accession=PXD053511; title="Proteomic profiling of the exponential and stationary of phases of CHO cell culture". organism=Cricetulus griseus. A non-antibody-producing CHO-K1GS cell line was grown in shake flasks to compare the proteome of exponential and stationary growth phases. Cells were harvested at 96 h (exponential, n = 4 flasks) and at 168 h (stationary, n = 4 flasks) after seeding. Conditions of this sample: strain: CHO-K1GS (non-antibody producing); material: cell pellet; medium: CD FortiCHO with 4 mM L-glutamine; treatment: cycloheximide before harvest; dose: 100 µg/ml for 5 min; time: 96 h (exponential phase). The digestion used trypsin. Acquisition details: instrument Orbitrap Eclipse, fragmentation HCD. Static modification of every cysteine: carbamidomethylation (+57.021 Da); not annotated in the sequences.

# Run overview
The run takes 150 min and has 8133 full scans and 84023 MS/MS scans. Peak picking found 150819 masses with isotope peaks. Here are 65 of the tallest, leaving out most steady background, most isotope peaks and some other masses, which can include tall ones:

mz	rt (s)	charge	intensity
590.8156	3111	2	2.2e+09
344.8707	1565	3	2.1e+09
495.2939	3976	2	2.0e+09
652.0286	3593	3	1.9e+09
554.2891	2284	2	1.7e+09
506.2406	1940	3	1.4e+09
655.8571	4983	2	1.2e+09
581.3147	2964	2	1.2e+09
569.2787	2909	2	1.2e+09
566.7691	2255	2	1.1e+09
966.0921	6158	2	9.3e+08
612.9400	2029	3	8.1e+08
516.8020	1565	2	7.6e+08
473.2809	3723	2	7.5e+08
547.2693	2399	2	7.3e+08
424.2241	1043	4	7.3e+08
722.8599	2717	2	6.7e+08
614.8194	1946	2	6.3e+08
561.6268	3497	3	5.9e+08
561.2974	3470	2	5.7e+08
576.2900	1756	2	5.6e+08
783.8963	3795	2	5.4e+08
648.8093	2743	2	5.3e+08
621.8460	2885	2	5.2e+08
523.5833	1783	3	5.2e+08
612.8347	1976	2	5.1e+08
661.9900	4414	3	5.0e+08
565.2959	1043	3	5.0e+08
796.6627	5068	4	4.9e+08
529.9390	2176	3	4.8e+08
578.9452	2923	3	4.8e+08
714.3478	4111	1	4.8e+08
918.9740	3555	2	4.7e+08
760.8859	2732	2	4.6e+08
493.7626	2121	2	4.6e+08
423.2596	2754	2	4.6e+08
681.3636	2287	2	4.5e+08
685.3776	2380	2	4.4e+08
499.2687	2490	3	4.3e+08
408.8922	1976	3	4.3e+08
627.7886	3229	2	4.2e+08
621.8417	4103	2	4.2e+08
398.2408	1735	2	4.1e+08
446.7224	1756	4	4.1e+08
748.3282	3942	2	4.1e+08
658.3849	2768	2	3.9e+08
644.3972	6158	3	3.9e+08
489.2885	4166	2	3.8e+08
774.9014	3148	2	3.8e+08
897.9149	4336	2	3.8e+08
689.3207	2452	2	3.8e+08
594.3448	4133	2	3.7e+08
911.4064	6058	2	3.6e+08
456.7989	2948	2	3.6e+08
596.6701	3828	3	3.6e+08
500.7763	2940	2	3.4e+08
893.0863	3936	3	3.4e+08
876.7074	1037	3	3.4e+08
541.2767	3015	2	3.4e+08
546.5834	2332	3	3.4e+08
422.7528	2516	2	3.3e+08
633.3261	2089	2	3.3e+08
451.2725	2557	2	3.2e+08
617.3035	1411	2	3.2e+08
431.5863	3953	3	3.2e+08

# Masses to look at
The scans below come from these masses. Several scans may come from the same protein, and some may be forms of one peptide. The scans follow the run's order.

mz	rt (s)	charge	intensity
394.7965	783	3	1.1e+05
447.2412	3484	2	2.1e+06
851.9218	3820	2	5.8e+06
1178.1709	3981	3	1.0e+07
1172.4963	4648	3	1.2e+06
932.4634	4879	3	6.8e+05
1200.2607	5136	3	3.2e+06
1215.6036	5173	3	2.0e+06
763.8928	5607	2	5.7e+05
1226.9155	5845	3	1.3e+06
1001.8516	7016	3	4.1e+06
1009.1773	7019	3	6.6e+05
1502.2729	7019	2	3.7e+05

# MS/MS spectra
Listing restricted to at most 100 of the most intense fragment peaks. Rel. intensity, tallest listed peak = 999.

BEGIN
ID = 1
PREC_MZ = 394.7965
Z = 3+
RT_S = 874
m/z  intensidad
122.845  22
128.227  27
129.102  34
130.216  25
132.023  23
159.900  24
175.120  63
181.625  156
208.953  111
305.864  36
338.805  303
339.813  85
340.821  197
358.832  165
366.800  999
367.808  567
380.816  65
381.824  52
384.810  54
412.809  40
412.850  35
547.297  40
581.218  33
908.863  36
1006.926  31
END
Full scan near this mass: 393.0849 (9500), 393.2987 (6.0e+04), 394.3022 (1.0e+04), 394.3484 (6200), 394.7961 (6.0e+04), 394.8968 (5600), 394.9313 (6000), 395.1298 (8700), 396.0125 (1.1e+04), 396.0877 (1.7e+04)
Peak labels: nothing assigned
Match: unidentified

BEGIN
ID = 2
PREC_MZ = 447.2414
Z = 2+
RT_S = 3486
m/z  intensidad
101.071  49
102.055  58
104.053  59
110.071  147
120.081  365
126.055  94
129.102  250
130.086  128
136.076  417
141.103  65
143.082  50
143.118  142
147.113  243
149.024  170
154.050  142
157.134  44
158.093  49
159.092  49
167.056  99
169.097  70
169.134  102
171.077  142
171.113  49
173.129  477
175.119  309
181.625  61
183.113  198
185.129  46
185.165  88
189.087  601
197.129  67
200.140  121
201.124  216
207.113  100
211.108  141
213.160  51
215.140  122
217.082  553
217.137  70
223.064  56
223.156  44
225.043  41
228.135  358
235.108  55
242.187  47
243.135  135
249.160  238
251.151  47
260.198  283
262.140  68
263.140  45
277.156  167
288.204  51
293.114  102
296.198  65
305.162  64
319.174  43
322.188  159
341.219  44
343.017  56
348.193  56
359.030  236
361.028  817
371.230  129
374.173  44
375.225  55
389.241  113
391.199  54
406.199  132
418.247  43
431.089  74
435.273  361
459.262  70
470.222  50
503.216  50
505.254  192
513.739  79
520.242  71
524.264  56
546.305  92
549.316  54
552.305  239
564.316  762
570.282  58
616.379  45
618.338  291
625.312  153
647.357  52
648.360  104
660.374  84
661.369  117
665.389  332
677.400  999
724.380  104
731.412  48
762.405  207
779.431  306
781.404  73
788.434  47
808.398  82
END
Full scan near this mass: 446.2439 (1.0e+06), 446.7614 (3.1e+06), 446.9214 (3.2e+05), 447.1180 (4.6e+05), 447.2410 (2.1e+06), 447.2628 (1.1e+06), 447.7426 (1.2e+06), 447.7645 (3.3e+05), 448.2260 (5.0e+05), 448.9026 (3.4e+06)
Peak labels: 102.055: immonium E | 120.081: immonium F | 158.093: y1-NH3 | 173.129: a2 | 175.119: y1 | 183.113: b2-H2O | 201.124: b2 | 546.305: y4-H2O | 564.316: y4 | 788.434: y6-H2O
Match: SIEFLER
Conf.: doubtful, 30%
From: Telomerase-binding protein EST1A (Smg6, A0A9J7GDA4), if the peptide is right
Probably co-isolated: LYIWSGR [z=2] - 277.156: b2 | 319.174: y3 | 505.254: y4 | 618.338: y5 | 781.404: y6

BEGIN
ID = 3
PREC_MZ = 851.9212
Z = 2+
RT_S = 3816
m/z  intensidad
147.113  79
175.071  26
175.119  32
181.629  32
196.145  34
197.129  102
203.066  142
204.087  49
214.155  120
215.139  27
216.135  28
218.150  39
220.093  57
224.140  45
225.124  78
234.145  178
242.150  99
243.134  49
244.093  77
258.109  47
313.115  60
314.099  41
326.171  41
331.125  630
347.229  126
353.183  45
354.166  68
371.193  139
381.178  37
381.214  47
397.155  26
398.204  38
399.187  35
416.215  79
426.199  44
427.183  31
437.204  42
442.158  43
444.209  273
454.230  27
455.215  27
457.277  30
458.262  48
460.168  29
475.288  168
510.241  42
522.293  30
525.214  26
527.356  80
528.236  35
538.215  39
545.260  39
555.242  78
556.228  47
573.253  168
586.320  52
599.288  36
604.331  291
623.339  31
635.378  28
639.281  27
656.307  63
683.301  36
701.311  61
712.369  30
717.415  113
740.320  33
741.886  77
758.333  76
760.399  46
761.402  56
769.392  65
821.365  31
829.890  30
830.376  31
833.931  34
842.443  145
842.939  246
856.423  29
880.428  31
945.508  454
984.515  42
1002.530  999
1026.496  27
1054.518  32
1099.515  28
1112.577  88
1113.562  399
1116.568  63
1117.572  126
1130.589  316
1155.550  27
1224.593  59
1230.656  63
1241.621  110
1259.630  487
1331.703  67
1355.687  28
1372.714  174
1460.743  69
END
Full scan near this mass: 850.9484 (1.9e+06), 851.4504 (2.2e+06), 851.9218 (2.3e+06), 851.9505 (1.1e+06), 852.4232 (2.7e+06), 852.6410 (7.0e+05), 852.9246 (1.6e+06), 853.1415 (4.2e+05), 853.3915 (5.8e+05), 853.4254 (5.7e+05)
Peak labels: 147.113: y1 | 175.071: a2 | 203.066: b2 | 215.139: internal LE-CO | 216.135: y2-H2O | 225.124: internal LE-H2O | 234.145: y2 | 243.134: internal LE | 244.093: internal DQ | 258.109: internal EQ | 313.115: b3-H2O | 314.099: b3-NH3 | 331.125: b3 | 347.229: y3 | 416.215: y7-NH3++ | 426.199: b4-H2O | 427.183: b4-NH3 | 444.209: b4 | 457.277: y4-H2O | 458.262: y4-NH3 | 475.288: y4 | 545.260: a5 | 555.242: b5-H2O | 556.228: b5-NH3 | 573.253: b5 | 586.320: y5-H2O | 599.288: internal PMIEQ | 604.331: y5 | 683.301: b6-H2O | 701.311: b6 | 712.369: internal PMIEQL | 717.415: y6 | 740.320: b7-H2O | 741.886: y13-H2O++ | 758.333: b7 | 945.508: y8 | 984.515: y9-H2O | 1002.530: y9 | 1099.515: b10 | 1112.577: y10-H2O | 1113.562: y10-NH3 | 1130.589: y10 | 1241.621: y11-H2O | 1259.630: y11 | 1355.687: y12-NH3 | 1372.714: y12
Match: SDQLEQGPMIEQLSK
Conf.: confident, 99%
From: Large ribosomal subunit protein mL42 (Mrpl42, A0A8C2LY61)
Probably co-isolated: QLETIDQLHLEYAK [z=2] - 218.150: y2 | 242.150: b2 | 371.193: b3 | 381.214: y3 | 623.339: y5 | 760.399: y6 | 1116.568: y9

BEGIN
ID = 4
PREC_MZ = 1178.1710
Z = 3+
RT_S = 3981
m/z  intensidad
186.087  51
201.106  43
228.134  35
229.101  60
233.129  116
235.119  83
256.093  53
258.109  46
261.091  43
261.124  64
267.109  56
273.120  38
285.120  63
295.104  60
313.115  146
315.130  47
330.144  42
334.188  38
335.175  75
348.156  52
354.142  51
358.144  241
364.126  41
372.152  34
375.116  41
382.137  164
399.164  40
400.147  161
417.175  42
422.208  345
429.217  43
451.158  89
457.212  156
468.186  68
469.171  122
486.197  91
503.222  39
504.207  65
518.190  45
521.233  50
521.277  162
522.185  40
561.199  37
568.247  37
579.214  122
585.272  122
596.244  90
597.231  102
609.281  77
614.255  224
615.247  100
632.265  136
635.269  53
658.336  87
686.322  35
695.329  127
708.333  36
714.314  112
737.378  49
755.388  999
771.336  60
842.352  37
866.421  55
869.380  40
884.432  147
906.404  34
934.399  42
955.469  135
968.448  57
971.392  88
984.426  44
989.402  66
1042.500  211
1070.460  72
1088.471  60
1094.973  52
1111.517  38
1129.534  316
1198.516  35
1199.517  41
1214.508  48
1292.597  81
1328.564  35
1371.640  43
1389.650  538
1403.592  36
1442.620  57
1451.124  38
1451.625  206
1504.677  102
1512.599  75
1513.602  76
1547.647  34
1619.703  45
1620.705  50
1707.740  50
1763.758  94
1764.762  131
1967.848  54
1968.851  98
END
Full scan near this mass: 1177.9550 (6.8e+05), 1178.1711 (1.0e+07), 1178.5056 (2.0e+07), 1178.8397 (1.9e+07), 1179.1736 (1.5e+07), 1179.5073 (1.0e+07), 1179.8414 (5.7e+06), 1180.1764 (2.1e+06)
Peak labels: 186.087: b2 | 201.106: internal PM-CO | 228.134: internal VQ | 229.101: internal PM | 233.129: internal PY-CO | 235.119: internal PH | 256.093: b3-NH3 | 258.109: internal QE | 261.091: internal ME | 261.124: internal PY | 273.120: b3 | 313.115: b4-NH3 | 315.130: internal QEG | 330.144: b4 | 334.188: internal PHV | 335.175: y3 | 348.156: internal PYS | 358.144: internal PME | 375.116: internal GSDD | 399.164: b5-H2O | 400.147: b5-NH3 | 417.175: b5 | 422.208: y4 | 457.212: internal PMEV | 486.197: b6-H2O | 504.207: b6 | 521.277: y5 | 585.272: internal PMEVQ | 609.281: internal PHVSGM | 614.255: b7-H2O | 632.265: b7 | 635.269: internal PYSSAE | 658.336: y6 | 686.322: y13-H2O++ | 695.329: y13++ | 714.314: internal PMEVQE | 737.378: y7-H2O | 755.388: y7 | 842.352: b9-H2O | 866.421: y8-H2O | 884.432: y8 | 955.469: y9 | 971.392: b10-H2O | 984.426: y19++ | 989.402: b10 | 1042.500: y10 | 1070.460: b11-H2O | 1088.471: b11 | 1111.517: y11-H2O | 1129.534: y11 | 1198.516: b12-H2O | 1199.517: b12-H2O iso1 | 1214.508: y23-NH3++ | 1292.597: y12 | 1371.640: y13-H2O | 1389.650: y13 | 1442.620: y27-NH3++ | 1451.124: y27++ | 1504.677: y14 | 1547.647: b15-H2O | 1619.703: y15 | 1620.705: y15 iso1 | 1763.758: y17 | 1764.762: y17 iso1 | 1967.848: y19 | 1968.851: y19 iso1
Match: QGSGSSQPMEVQEGYGFGSDDPYSSAEPHVSGMK
Conf.: confident, 99%
From: Transcription intermediary factor 1-beta (Trim28, A0A9J7GN51)

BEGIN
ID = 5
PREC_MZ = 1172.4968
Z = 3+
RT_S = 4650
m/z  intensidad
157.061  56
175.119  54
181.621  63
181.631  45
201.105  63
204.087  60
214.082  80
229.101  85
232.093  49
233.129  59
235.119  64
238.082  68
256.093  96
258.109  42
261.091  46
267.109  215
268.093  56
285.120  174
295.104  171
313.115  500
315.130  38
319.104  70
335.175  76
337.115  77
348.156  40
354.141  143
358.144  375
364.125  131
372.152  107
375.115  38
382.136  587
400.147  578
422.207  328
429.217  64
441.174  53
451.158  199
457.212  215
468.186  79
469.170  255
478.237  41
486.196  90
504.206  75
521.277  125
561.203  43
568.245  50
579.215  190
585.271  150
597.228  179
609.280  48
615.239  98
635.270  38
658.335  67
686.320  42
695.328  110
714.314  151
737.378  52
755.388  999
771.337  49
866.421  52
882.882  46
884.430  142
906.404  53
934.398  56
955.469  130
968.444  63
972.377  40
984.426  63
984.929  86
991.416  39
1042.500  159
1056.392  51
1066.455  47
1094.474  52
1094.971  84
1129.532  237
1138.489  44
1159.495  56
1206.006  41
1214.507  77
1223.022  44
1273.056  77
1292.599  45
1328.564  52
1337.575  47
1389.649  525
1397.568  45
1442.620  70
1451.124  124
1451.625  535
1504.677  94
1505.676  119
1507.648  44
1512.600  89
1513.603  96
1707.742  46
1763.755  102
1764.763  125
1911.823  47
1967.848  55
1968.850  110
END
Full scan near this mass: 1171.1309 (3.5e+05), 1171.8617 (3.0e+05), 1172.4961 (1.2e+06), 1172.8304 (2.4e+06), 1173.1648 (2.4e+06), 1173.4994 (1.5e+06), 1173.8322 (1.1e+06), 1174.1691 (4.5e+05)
Compared with scan 4, this peptide measures about 17.02 Da lighter. Recurring here: that scan's y12, y13, y13++, y14, y17, y19, y19++ and y27++. Moved by the same mass: scan 4's b3 to 256.093, b4 to 313.115, b5 to 400.147, b7 to 615.239, b10 to 972.377.
Peak labels: 201.105: internal PM-CO | 214.082: internal SGS-H2O | 229.101: internal PM | 232.093: internal SGS | 235.119: internal PH | 238.082: b3-H2O | 256.093: b3 | 258.109: internal QE | 261.091: internal ME | 285.120: a4 | 295.104: b4-H2O | 313.115: b4 | 315.130: internal QEG | 335.175: y3 | 348.156: internal PYS | 358.144: internal PME | 372.152: a5 | 375.115: internal GSDD | 382.136: b5-H2O | 400.147: b5 | 422.207: y4 | 457.212: internal PMEV | 469.170: b6-H2O | 478.237: y9++ | 521.277: y5 | 585.271: internal PMEVQ | 597.228: b7-H2O | 609.280: internal PHVSGM | 615.239: b7 | 635.270: internal PYSSAE | 658.335: y6 | 686.320: y13-H2O++ | 695.328: y13++ | 714.314: internal PMEVQE | 737.378: y7-H2O | 755.388: y7 | 866.421: y8-H2O | 884.430: y8 | 955.469: y9 | 972.377: b10 | 984.426: y19++ | 984.929: y19++ iso1 | 1042.500: y10 | 1094.474: y21++ | 1094.971: y21++ iso1 | 1129.532: y11 | 1214.507: y23-NH3++ | 1223.022: y23++ | 1292.599: y12 | 1389.649: y13 | 1442.620: y27-NH3++ | 1451.124: y27++ | 1504.677: y14 | 1505.676: y14 iso1 | 1763.755: y17 | 1764.763: y17 iso1 | 1967.848: y19 | 1968.850: y19 iso1
Match: (pyro)-QGSGSSQPMEVQEGYGFGSDDPYSSAEPHVSGMK
Conf.: confident, 99%
From: Transcription intermediary factor 1-beta (Trim28, A0A9J7GN51)

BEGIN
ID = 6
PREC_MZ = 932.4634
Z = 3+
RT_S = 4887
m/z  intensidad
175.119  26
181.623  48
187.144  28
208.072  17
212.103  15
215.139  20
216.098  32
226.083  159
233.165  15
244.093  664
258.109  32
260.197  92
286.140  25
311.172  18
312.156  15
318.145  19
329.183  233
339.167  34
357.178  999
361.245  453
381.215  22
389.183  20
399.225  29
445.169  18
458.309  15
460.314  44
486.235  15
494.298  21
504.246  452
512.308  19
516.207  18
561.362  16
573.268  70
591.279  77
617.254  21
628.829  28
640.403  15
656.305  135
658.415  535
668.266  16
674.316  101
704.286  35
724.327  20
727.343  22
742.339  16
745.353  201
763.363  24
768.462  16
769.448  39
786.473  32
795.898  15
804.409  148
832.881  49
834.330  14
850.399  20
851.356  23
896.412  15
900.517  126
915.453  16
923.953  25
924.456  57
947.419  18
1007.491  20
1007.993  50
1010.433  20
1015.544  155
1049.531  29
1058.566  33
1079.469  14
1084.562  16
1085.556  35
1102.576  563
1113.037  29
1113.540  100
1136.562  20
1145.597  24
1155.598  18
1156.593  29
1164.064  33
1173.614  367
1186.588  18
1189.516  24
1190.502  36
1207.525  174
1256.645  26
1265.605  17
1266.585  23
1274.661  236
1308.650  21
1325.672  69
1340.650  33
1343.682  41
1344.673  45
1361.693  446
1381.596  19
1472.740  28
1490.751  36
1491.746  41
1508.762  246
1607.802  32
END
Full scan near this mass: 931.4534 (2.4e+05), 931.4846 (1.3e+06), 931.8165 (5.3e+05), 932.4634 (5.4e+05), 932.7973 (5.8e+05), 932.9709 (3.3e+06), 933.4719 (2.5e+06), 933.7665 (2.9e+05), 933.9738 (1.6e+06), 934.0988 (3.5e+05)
Peak labels: 175.119: y1 | 286.140: b3 | 329.183: a4 | 339.167: b4-H2O | 357.178: b4 | 458.309: y4 | 1007.491: y17++ | 1049.531: y9 | 1113.037: y19++ | 1186.588: y10
Match: ADVALTPNPLDQTCIHPESYDIAVR
Conf.: tentative, 55%
From: S1 RNA-binding domain-containing protein 1 (Srbd1, A0A9J7GYE9), if the peptide is right

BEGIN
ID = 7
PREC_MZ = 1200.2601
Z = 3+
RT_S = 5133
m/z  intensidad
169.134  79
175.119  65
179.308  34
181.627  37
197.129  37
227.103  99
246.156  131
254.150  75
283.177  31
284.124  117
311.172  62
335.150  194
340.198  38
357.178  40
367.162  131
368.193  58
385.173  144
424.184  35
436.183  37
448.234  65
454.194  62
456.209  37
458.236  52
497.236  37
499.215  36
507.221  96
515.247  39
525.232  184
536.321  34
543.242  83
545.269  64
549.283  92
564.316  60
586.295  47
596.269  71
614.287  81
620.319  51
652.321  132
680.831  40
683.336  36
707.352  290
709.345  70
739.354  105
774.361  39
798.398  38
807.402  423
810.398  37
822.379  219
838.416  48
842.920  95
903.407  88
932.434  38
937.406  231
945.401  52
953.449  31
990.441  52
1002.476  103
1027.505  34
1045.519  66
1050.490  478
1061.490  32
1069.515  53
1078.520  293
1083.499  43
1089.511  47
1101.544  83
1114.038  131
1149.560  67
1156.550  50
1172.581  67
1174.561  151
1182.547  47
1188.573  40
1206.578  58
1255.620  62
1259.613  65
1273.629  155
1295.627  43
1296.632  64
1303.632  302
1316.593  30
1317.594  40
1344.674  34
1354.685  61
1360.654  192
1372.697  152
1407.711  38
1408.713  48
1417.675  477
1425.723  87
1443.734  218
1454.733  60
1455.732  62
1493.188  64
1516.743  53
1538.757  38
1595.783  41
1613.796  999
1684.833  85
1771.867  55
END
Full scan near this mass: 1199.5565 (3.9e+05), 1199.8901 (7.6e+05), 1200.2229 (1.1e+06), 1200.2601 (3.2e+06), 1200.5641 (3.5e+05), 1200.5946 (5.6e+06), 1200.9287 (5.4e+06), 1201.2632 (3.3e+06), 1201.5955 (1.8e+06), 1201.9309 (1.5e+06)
Peak labels: 169.134: internal PV-CO | 175.119: y1 | 197.129: internal PV | 227.103: internal PE | 254.150: b3-H2O | 284.124: internal PEG | 311.172: internal PVGG | 335.150: y2 | 357.178: internal TSAP | 385.173: internal PEGT | 448.234: y3 | 543.242: internal PEGTSA | 549.283: y4 | 620.319: y5 | 652.321: y12++ | 680.831: y13++ | 683.336: b8-H2O | 707.352: y6 | 709.345: y14++ | 798.398: y16-H2O++ | 807.402: y16++ | 822.379: y7 | 842.920: y17++ | 932.434: b11 | 937.406: y8 | 1027.505: b12-H2O | 1045.519: b12 | 1050.490: y9 | 1069.515: y22-H2O++ | 1078.520: y22++ | 1114.038: y23++ | 1149.560: y10 | 1156.550: b13-H2O | 1174.561: b13 | 1188.573: y11-H2O | 1206.578: y11 | 1255.620: b14-H2O | 1273.629: b14 | 1303.632: y12 | 1354.685: b15-H2O | 1360.654: y13 | 1372.697: b15 | 1417.675: y14 | 1425.723: b16-H2O | 1443.734: b16 | 1516.743: y15 | 1595.783: y16-H2O | 1613.796: y16 | 1684.833: y17 | 1771.867: y18
Match: LASPSGSTSSGLEVVAPEGTSAPVGGPGVLDDSATICR
Conf.: confident, 99%
From: Transcription intermediary factor 1-beta (Trim28, A0A9J7GN51)
Probably co-isolated: FLSEHPGGEEVLLEQAGADATESFEDVGHSPDAR [z=3] - 246.156: y2 | 458.236: y4 | 545.269: y5 | 739.354: y7 | 838.416: y8 | 953.449: y9 | 1182.547: b11 | 1295.627: b12 | 1316.593: y12 | 1408.713: b13

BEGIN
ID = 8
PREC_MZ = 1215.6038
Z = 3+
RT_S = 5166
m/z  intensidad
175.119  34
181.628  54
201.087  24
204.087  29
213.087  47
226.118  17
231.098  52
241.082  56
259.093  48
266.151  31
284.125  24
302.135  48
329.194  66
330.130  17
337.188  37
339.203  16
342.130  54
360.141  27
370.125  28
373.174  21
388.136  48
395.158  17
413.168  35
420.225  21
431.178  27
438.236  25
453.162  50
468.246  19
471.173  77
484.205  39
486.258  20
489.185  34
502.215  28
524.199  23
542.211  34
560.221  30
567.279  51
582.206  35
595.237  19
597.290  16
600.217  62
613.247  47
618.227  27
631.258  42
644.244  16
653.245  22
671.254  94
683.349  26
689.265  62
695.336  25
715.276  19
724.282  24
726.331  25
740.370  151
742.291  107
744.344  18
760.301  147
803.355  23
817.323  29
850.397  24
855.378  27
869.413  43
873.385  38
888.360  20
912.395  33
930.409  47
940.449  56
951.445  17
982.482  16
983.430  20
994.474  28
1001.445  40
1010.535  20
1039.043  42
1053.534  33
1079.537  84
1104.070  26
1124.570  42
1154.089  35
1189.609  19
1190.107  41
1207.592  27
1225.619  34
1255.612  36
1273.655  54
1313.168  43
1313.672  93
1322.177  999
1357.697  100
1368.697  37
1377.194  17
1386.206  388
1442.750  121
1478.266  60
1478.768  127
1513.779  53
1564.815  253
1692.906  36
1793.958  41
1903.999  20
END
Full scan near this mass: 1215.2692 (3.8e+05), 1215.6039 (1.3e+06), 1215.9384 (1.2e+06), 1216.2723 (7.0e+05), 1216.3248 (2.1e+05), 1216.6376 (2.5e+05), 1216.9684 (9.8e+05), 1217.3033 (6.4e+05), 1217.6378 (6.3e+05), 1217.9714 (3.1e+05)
Peak labels: 175.119: y1 | 201.087: internal EA | 226.118: internal GAP | 231.098: a2 | 241.082: b2-H2O | 259.093: b2 | 266.151: internal APP | 284.125: internal EGP | 302.135: internal TEA | 329.194: y3 | 337.188: internal APPA | 339.203: internal IGAP | 360.141: a3 | 370.125: b3-H2O | 373.174: internal TEAA | 388.136: b3 | 413.168: internal EGPE | 431.178: internal ETEA | 438.236: internal PPAAT | 471.173: b4-H2O | 489.185: b4 | 567.279: internal PPAATE | 600.217: b5-H2O | 618.227: b5 | 671.254: b6-H2O | 683.349: y7 | 689.265: b6 | 740.370: y8 | 742.291: b7-H2O | 760.301: b7 | 855.378: b8-H2O | 869.413: y9 | 873.385: b8 | 912.395: b9-H2O | 930.409: b9 | 940.449: y10 | 983.430: b10-H2O | 1001.445: b10 | 1010.535: y20++ | 1039.043: y21++ | 1053.534: y11 | 1124.570: y12 | 1154.089: y23++ | 1189.609: y24++ | 1190.107: y24++ iso1 | 1255.612: y13 | 1273.655: y26++ | 1313.168: y27-H2O++ | 1313.672: y27-NH3++ | 1322.177: y27++ | 1357.697: y28++ | 1368.697: y14 | 1377.194: y29-H2O++ | 1386.206: y29++ | 1442.750: y30++ | 1478.266: y31++ | 1478.768: y31++ iso1 | 1513.779: y32++ | 1564.815: y16 | 1692.906: y17 | 1793.958: y18
Match: EEETEAAIGAPPAATEGPETKPVLMALAEGPGAEGPR isolated at M+1
Conf.: confident, 99%
From: Transcription intermediary factor 1-beta (Trim28, A0A9J7GN51)

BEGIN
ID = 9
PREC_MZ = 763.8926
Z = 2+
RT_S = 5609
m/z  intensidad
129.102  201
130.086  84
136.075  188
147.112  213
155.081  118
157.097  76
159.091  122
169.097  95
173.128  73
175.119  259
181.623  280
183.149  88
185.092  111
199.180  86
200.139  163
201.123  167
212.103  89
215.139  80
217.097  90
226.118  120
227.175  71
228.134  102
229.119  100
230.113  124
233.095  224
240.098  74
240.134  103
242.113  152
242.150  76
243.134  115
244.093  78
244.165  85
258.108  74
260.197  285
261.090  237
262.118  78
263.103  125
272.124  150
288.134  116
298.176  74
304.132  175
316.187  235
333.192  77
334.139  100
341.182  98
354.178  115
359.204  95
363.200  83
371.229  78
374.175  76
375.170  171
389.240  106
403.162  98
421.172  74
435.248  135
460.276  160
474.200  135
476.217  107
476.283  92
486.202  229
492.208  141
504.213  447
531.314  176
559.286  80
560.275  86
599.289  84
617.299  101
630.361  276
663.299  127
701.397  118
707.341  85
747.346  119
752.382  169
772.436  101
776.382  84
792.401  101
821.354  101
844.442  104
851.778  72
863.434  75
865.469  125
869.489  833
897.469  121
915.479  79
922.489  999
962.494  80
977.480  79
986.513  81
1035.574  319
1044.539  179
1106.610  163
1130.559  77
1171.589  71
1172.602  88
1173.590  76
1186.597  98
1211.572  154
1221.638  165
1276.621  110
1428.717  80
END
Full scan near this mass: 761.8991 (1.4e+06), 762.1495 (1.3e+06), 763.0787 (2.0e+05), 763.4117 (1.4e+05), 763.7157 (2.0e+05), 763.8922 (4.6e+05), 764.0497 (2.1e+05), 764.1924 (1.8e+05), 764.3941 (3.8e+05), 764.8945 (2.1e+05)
Peak labels: 129.102: y1-H2O | 130.086: y1-NH3 | 136.075: immonium Y | 147.112: y1 | 242.150: internal AIG | 260.197: y2 | 288.134: b3-H2O | 334.139: internal FDA | 403.162: b4-H2O | 421.172: b4 | 460.276: y4 | 474.200: b5-H2O | 492.208: b5 | 752.382: y6 | 865.469: y7 | 922.489: y8 | 1035.574: y9 | 1106.610: y10 | 1221.638: y11
Match: GTFDAIGLYEEAIK
Conf.: fairly confident, 95%
From: Cytoskeleton associated protein 2-like (Ckap2l, A0A8C2QFQ2)

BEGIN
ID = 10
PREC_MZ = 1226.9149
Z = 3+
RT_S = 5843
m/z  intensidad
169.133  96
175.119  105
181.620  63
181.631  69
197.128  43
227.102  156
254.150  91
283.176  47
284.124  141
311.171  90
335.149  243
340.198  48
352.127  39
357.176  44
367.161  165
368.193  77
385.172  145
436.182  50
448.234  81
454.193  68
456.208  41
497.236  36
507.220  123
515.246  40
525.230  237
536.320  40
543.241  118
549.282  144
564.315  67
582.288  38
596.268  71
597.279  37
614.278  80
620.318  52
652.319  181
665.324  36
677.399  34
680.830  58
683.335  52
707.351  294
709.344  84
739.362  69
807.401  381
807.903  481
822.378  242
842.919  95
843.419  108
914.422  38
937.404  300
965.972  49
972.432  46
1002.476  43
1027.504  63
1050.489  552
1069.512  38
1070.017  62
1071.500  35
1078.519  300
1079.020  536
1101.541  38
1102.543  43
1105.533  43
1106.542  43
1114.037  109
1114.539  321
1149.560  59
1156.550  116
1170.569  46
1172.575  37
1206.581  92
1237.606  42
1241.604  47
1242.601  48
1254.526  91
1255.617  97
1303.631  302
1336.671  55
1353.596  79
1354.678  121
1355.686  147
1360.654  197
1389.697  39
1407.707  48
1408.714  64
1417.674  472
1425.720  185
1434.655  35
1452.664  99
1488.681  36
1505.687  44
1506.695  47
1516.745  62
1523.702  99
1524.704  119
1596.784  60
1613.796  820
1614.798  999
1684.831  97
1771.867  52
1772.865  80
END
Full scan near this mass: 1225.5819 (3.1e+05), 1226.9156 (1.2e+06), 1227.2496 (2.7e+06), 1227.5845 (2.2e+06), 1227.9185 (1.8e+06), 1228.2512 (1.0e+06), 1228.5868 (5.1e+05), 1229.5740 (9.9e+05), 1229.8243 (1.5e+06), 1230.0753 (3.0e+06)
Compared with scan 7, the neutral mass is about 79.96 Da heavier. Shared peaks include that scan's y15, y16, y16++, y17, y17++, y18, y22++ and y23++. Shifted by that mass: that scan's b13 to 1254.526, b14 to 1353.596, b15 to 1452.664, b16 to 1523.702.
Peak labels: 169.133: internal PV-CO | 175.119: y1 | 197.128: internal PV | 227.102: internal PE | 254.150: b3-H3PO4 | 284.124: internal PEG | 311.171: internal PVGG | 335.149: y2 | 352.127: b3 | 357.176: internal TSAP | 385.172: internal PEGT | 448.234: y3 | 543.241: internal PEGTSA | 549.282: y4 | 582.288: b7-H3PO4 | 620.318: y5 | 652.319: y12++ | 680.830: y13++ | 683.335: b8-H3PO4 | 707.351: y6 | 709.344: y14++ | 807.401: y16++ | 807.903: y16++ iso1 | 822.378: y7 | 842.919: y17++ | 843.419: y17++ iso1 | 914.422: b11-H3PO4 | 937.404: y8 | 1027.504: b12-H3PO4 | 1050.489: y9 | 1069.512: y22-H2O++ | 1070.017: y22-H2O++ iso1 | 1078.519: y22++ | 1079.020: y22++ iso1 | 1105.533: y23-NH3++ | 1114.037: y23++ | 1149.560: y10 | 1156.550: b13-H3PO4 | 1206.581: y11 | 1254.526: b13 | 1255.617: b14-H3PO4 | 1303.631: y12 | 1353.596: b14 | 1354.678: b15-H3PO4 | 1355.686: b15-H3PO4 iso1 | 1360.654: y13 | 1417.674: y14 | 1425.720: b16-H3PO4 | 1434.655: b15-H2O | 1452.664: b15 | 1505.687: b16-H2O | 1506.695: b16-H2O iso1 | 1516.745: y15 | 1523.702: b16 | 1524.704: b16 iso1 | 1613.796: y16 | 1614.798: y16 iso1 | 1684.831: y17 | 1771.867: y18 | 1772.865: y18 iso1
Match: LAS(ph)PSGSTSSGLEVVAPEGTSAPVGGPGVLDDSATICR
Conf.: leaning, 75%
Runners-up: LASPSGS(ph)TSSGLEVVAPEGTSAPVGGPGVLDDSATICR - doubtful, 5%
The site of the modification is ambiguous.
From: Transcription intermediary factor 1-beta (Trim28, A0A9J7GN51), if the peptide is right

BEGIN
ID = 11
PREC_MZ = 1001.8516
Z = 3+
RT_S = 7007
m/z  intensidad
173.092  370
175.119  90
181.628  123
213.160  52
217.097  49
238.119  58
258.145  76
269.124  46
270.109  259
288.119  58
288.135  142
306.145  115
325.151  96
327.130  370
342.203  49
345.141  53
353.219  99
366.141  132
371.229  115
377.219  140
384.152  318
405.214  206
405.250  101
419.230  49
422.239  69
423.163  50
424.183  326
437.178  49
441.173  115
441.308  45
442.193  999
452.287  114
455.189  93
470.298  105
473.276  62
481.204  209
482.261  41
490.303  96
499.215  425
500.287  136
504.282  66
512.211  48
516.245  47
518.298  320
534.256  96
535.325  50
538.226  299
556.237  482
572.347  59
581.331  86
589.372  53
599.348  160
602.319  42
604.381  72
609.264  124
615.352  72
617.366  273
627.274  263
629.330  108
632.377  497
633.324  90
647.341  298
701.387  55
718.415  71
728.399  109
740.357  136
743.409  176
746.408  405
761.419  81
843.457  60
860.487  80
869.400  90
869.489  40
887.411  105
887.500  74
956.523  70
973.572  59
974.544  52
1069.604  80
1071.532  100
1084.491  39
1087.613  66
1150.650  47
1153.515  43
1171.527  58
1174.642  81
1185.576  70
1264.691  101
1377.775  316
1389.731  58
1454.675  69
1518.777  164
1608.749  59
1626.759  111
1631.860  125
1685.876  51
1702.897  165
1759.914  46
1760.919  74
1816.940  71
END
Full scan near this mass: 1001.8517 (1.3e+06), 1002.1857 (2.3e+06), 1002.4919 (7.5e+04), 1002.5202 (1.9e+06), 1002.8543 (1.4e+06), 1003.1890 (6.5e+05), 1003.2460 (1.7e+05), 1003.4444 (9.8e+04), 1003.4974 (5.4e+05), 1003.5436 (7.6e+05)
Peak labels: 173.092: y2 | 213.160: internal VL | 217.097: b2-H2O | 258.145: internal SAV | 269.124: internal GGPG | 270.109: y3-H2O | 288.119: y3 | 288.135: b3-H2O | 306.145: b3 | 327.130: y4-H2O | 342.203: internal LVE | 345.141: y4 | 371.229: internal SAVL | 377.219: a4 | 405.214: b4 | 405.250: internal PPPL | 422.239: internal PPLN | 424.183: y5-H2O | 442.193: y5 | 481.204: y6-H2O | 490.303: a5 | 499.215: y6 | 500.287: b5-H2O | 518.298: b5 | 535.325: internal PPLNL | 538.226: y7-H2O | 556.237: y7 | 589.372: a6 | 609.264: y8-H2O | 617.366: b6 | 627.274: y8 | 632.377: internal PPPLNL | 718.415: a7 | 728.399: b7-H2O | 740.357: y9 | 746.408: b7 | 843.457: b8 | 869.400: y10 | 1084.491: y12 | 1150.650: b11 | 1153.515: y13-H2O | 1171.527: y13 | 1264.691: b12 | 1377.775: b13 | 1608.749: y18-H2O | 1626.759: y18 | 1702.897: b17-NH3
Match: FSAVLVEPPPLNLPSASLSSQELAGGPGDGP
Conf.: confident, 99%
From: Transcription intermediary factor 1-beta (Trim28, A0A9J7GN51)

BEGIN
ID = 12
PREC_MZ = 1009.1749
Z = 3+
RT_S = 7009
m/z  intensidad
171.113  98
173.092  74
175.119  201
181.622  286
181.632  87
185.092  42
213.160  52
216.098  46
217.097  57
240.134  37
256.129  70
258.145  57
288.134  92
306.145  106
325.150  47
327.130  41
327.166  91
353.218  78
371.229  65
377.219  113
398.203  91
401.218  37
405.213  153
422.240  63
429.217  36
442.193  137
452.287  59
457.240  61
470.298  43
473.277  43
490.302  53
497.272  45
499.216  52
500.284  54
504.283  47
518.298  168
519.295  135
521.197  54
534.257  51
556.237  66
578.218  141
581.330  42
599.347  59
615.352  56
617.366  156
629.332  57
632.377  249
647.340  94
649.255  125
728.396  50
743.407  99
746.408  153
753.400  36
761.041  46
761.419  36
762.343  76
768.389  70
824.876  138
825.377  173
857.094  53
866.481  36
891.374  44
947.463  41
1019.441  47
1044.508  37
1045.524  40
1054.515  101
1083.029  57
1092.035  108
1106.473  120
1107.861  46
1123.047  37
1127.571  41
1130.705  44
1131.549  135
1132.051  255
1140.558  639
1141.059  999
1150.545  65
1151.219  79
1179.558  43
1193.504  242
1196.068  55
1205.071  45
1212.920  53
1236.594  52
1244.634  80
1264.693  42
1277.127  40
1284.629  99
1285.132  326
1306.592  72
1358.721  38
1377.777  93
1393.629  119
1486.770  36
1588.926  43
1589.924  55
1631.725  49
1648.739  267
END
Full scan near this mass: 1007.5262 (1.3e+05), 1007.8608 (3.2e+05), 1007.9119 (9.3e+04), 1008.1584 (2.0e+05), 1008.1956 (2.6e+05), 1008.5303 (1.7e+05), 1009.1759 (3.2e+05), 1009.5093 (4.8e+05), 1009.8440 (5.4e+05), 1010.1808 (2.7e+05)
Compared with scan 11, the neutral mass is about 21.97 Da heavier. Recurring here: that scan's b3, b4, b5, b6, b7, b12, b13 and y2. Moved by the same mass: scan 11's y6 to 521.197, y7 to 578.218, y8 to 649.255, y9 to 762.343, y10 to 891.374.
Peak labels: 173.092: y2 | 217.097: b2-H2O | 240.134: internal SAV-H2O | 256.129: internal PSA | 258.145: internal SAV | 288.134: b3-H2O | 306.145: b3 | 371.229: internal SAVL | 377.219: a4 | 405.213: b4 | 422.240: internal PPLN | 490.302: a5 | 500.284: b5-H2O | 518.298: b5 | 519.295: internal PPPLN | 521.197: y6 | 578.218: y7 | 617.366: b6 | 632.377: internal PPPLNL | 649.255: y8 | 728.396: b7-H2O | 746.408: b7 | 762.343: y9 | 891.374: y10 | 1019.441: y11 | 1106.473: y12 | 1193.504: y13 | 1264.693: b12 | 1306.592: y14 | 1377.777: b13 | 1393.629: y15 | 1631.725: y18-NH3 | 1648.739: y18
Match: FSAVLVEPPPLNLPSASLSSQELAGGPGDGP and a sodium ion in place of a proton (+21.982 Da), position not fixed by the fragments
Conf.: fairly confident, 90%
From: Transcription intermediary factor 1-beta (Trim28, A0A9J7GN51)

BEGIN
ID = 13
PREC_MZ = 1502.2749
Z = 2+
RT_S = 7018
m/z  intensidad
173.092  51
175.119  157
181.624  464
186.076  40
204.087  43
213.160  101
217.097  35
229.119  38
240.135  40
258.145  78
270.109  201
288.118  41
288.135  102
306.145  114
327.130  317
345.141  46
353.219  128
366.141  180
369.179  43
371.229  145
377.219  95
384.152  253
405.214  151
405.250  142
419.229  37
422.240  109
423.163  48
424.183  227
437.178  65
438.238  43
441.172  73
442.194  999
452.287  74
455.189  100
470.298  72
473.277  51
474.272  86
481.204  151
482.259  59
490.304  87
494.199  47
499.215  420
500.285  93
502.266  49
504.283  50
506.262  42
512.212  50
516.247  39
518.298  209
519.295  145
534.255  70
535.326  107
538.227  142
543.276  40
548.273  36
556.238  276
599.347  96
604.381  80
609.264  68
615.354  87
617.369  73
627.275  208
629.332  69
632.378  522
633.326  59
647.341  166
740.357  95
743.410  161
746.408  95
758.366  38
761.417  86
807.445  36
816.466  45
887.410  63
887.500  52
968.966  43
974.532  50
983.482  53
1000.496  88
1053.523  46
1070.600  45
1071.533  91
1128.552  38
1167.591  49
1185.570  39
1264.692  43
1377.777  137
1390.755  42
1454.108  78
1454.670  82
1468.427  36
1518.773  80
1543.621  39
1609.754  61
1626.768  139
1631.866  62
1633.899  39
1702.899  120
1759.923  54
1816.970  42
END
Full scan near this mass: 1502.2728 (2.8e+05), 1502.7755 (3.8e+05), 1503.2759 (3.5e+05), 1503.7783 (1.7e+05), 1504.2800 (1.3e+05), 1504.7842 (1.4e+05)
Same neutral mass as scan 11, in a different charge state and at about the same time. Recurring here: that scan's y3, y4, y5, y6, y7, y8, y9 and y18.
Peak labels: 173.092: y2 | 213.160: internal VL | 217.097: b2-H2O | 229.119: internal VE | 240.135: internal SAV-H2O | 258.145: internal SAV | 270.109: y3-H2O | 288.118: y3 | 288.135: b3-H2O | 306.145: b3 | 327.130: y4-H2O | 345.141: y4 | 371.229: internal SAVL | 377.219: a4 | 405.214: b4 | 405.250: internal PPPL | 422.240: internal PPLN | 424.183: y5-H2O | 442.194: y5 | 481.204: y6-H2O | 490.304: a5 | 499.215: y6 | 500.285: b5-H2O | 518.298: b5 | 519.295: internal PPPLN | 535.326: internal PPLNL | 538.227: y7-H2O | 543.276: internal PSASLS | 556.238: y7 | 609.264: y8-H2O | 617.369: b6 | 627.275: y8 | 632.378: internal PPPLNL | 740.357: y9 | 746.408: b7 | 1264.692: b12 | 1377.777: b13 | 1626.768: y18 | 1702.899: b17-NH3
Match: FSAVLVEPPPLNLPSASLSSQELAGGPGDGP
Conf.: confident, 99%
From: Transcription intermediary factor 1-beta (Trim28, A0A9J7GN51)

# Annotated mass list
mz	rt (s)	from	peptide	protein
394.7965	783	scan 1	unlabelled	-
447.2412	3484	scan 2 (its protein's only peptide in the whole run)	SIEFLER (only a guess)	Smg6, if the peptide is right (rests on one peptide)
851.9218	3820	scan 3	SDQLEQGPMIEQLSK	Mrpl42
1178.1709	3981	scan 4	QGSGSSQPMEVQEGYGFGSDDPYSSAEPHVSGMK	Trim28
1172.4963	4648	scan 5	(pyro)-QGSGSSQPMEVQEGYGFGSDDPYSSAEPHVSGMK	Trim28
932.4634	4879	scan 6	ADVALTPNPLDQTCIHPESYDIAVR (uncertain)	Srbd1, if the peptide is right
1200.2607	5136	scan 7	LASPSGSTSSGLEVVAPEGTSAPVGGPGVLDDSATICR	Trim28
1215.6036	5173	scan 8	EEETEAAIGAPPAATEGPETKPVLMALAEGPGAEGPR isolated at M+1	Trim28
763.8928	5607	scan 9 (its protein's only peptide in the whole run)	GTFDAIGLYEEAIK	Ckap2l (rests on one peptide)
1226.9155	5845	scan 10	LAS(ph)PSGSTSSGLEVVAPEGTSAPVGGPGVLDDSATICR (uncertain)	Trim28, if the peptide is right
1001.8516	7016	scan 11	FSAVLVEPPPLNLPSASLSSQELAGGPGDGP	Trim28
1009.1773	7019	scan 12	FSAVLVEPPPLNLPSASLSSQELAGGPGDGP plus a sodium ion in place of a proton (+21.982 Da), site not determined	Trim28
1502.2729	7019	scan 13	FSAVLVEPPPLNLPSASLSSQELAGGPGDGP	Trim28

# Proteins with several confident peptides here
- Scans 4, 5, 7, 8, 11, 12 and 13: 4 peptides of Transcription intermediary factor 1-beta (Trim28, A0A9J7GN51). These scans cover residues 756-789, 875-949 and 1125-1155 of its 1155 residues. Scan 10 may belong here too.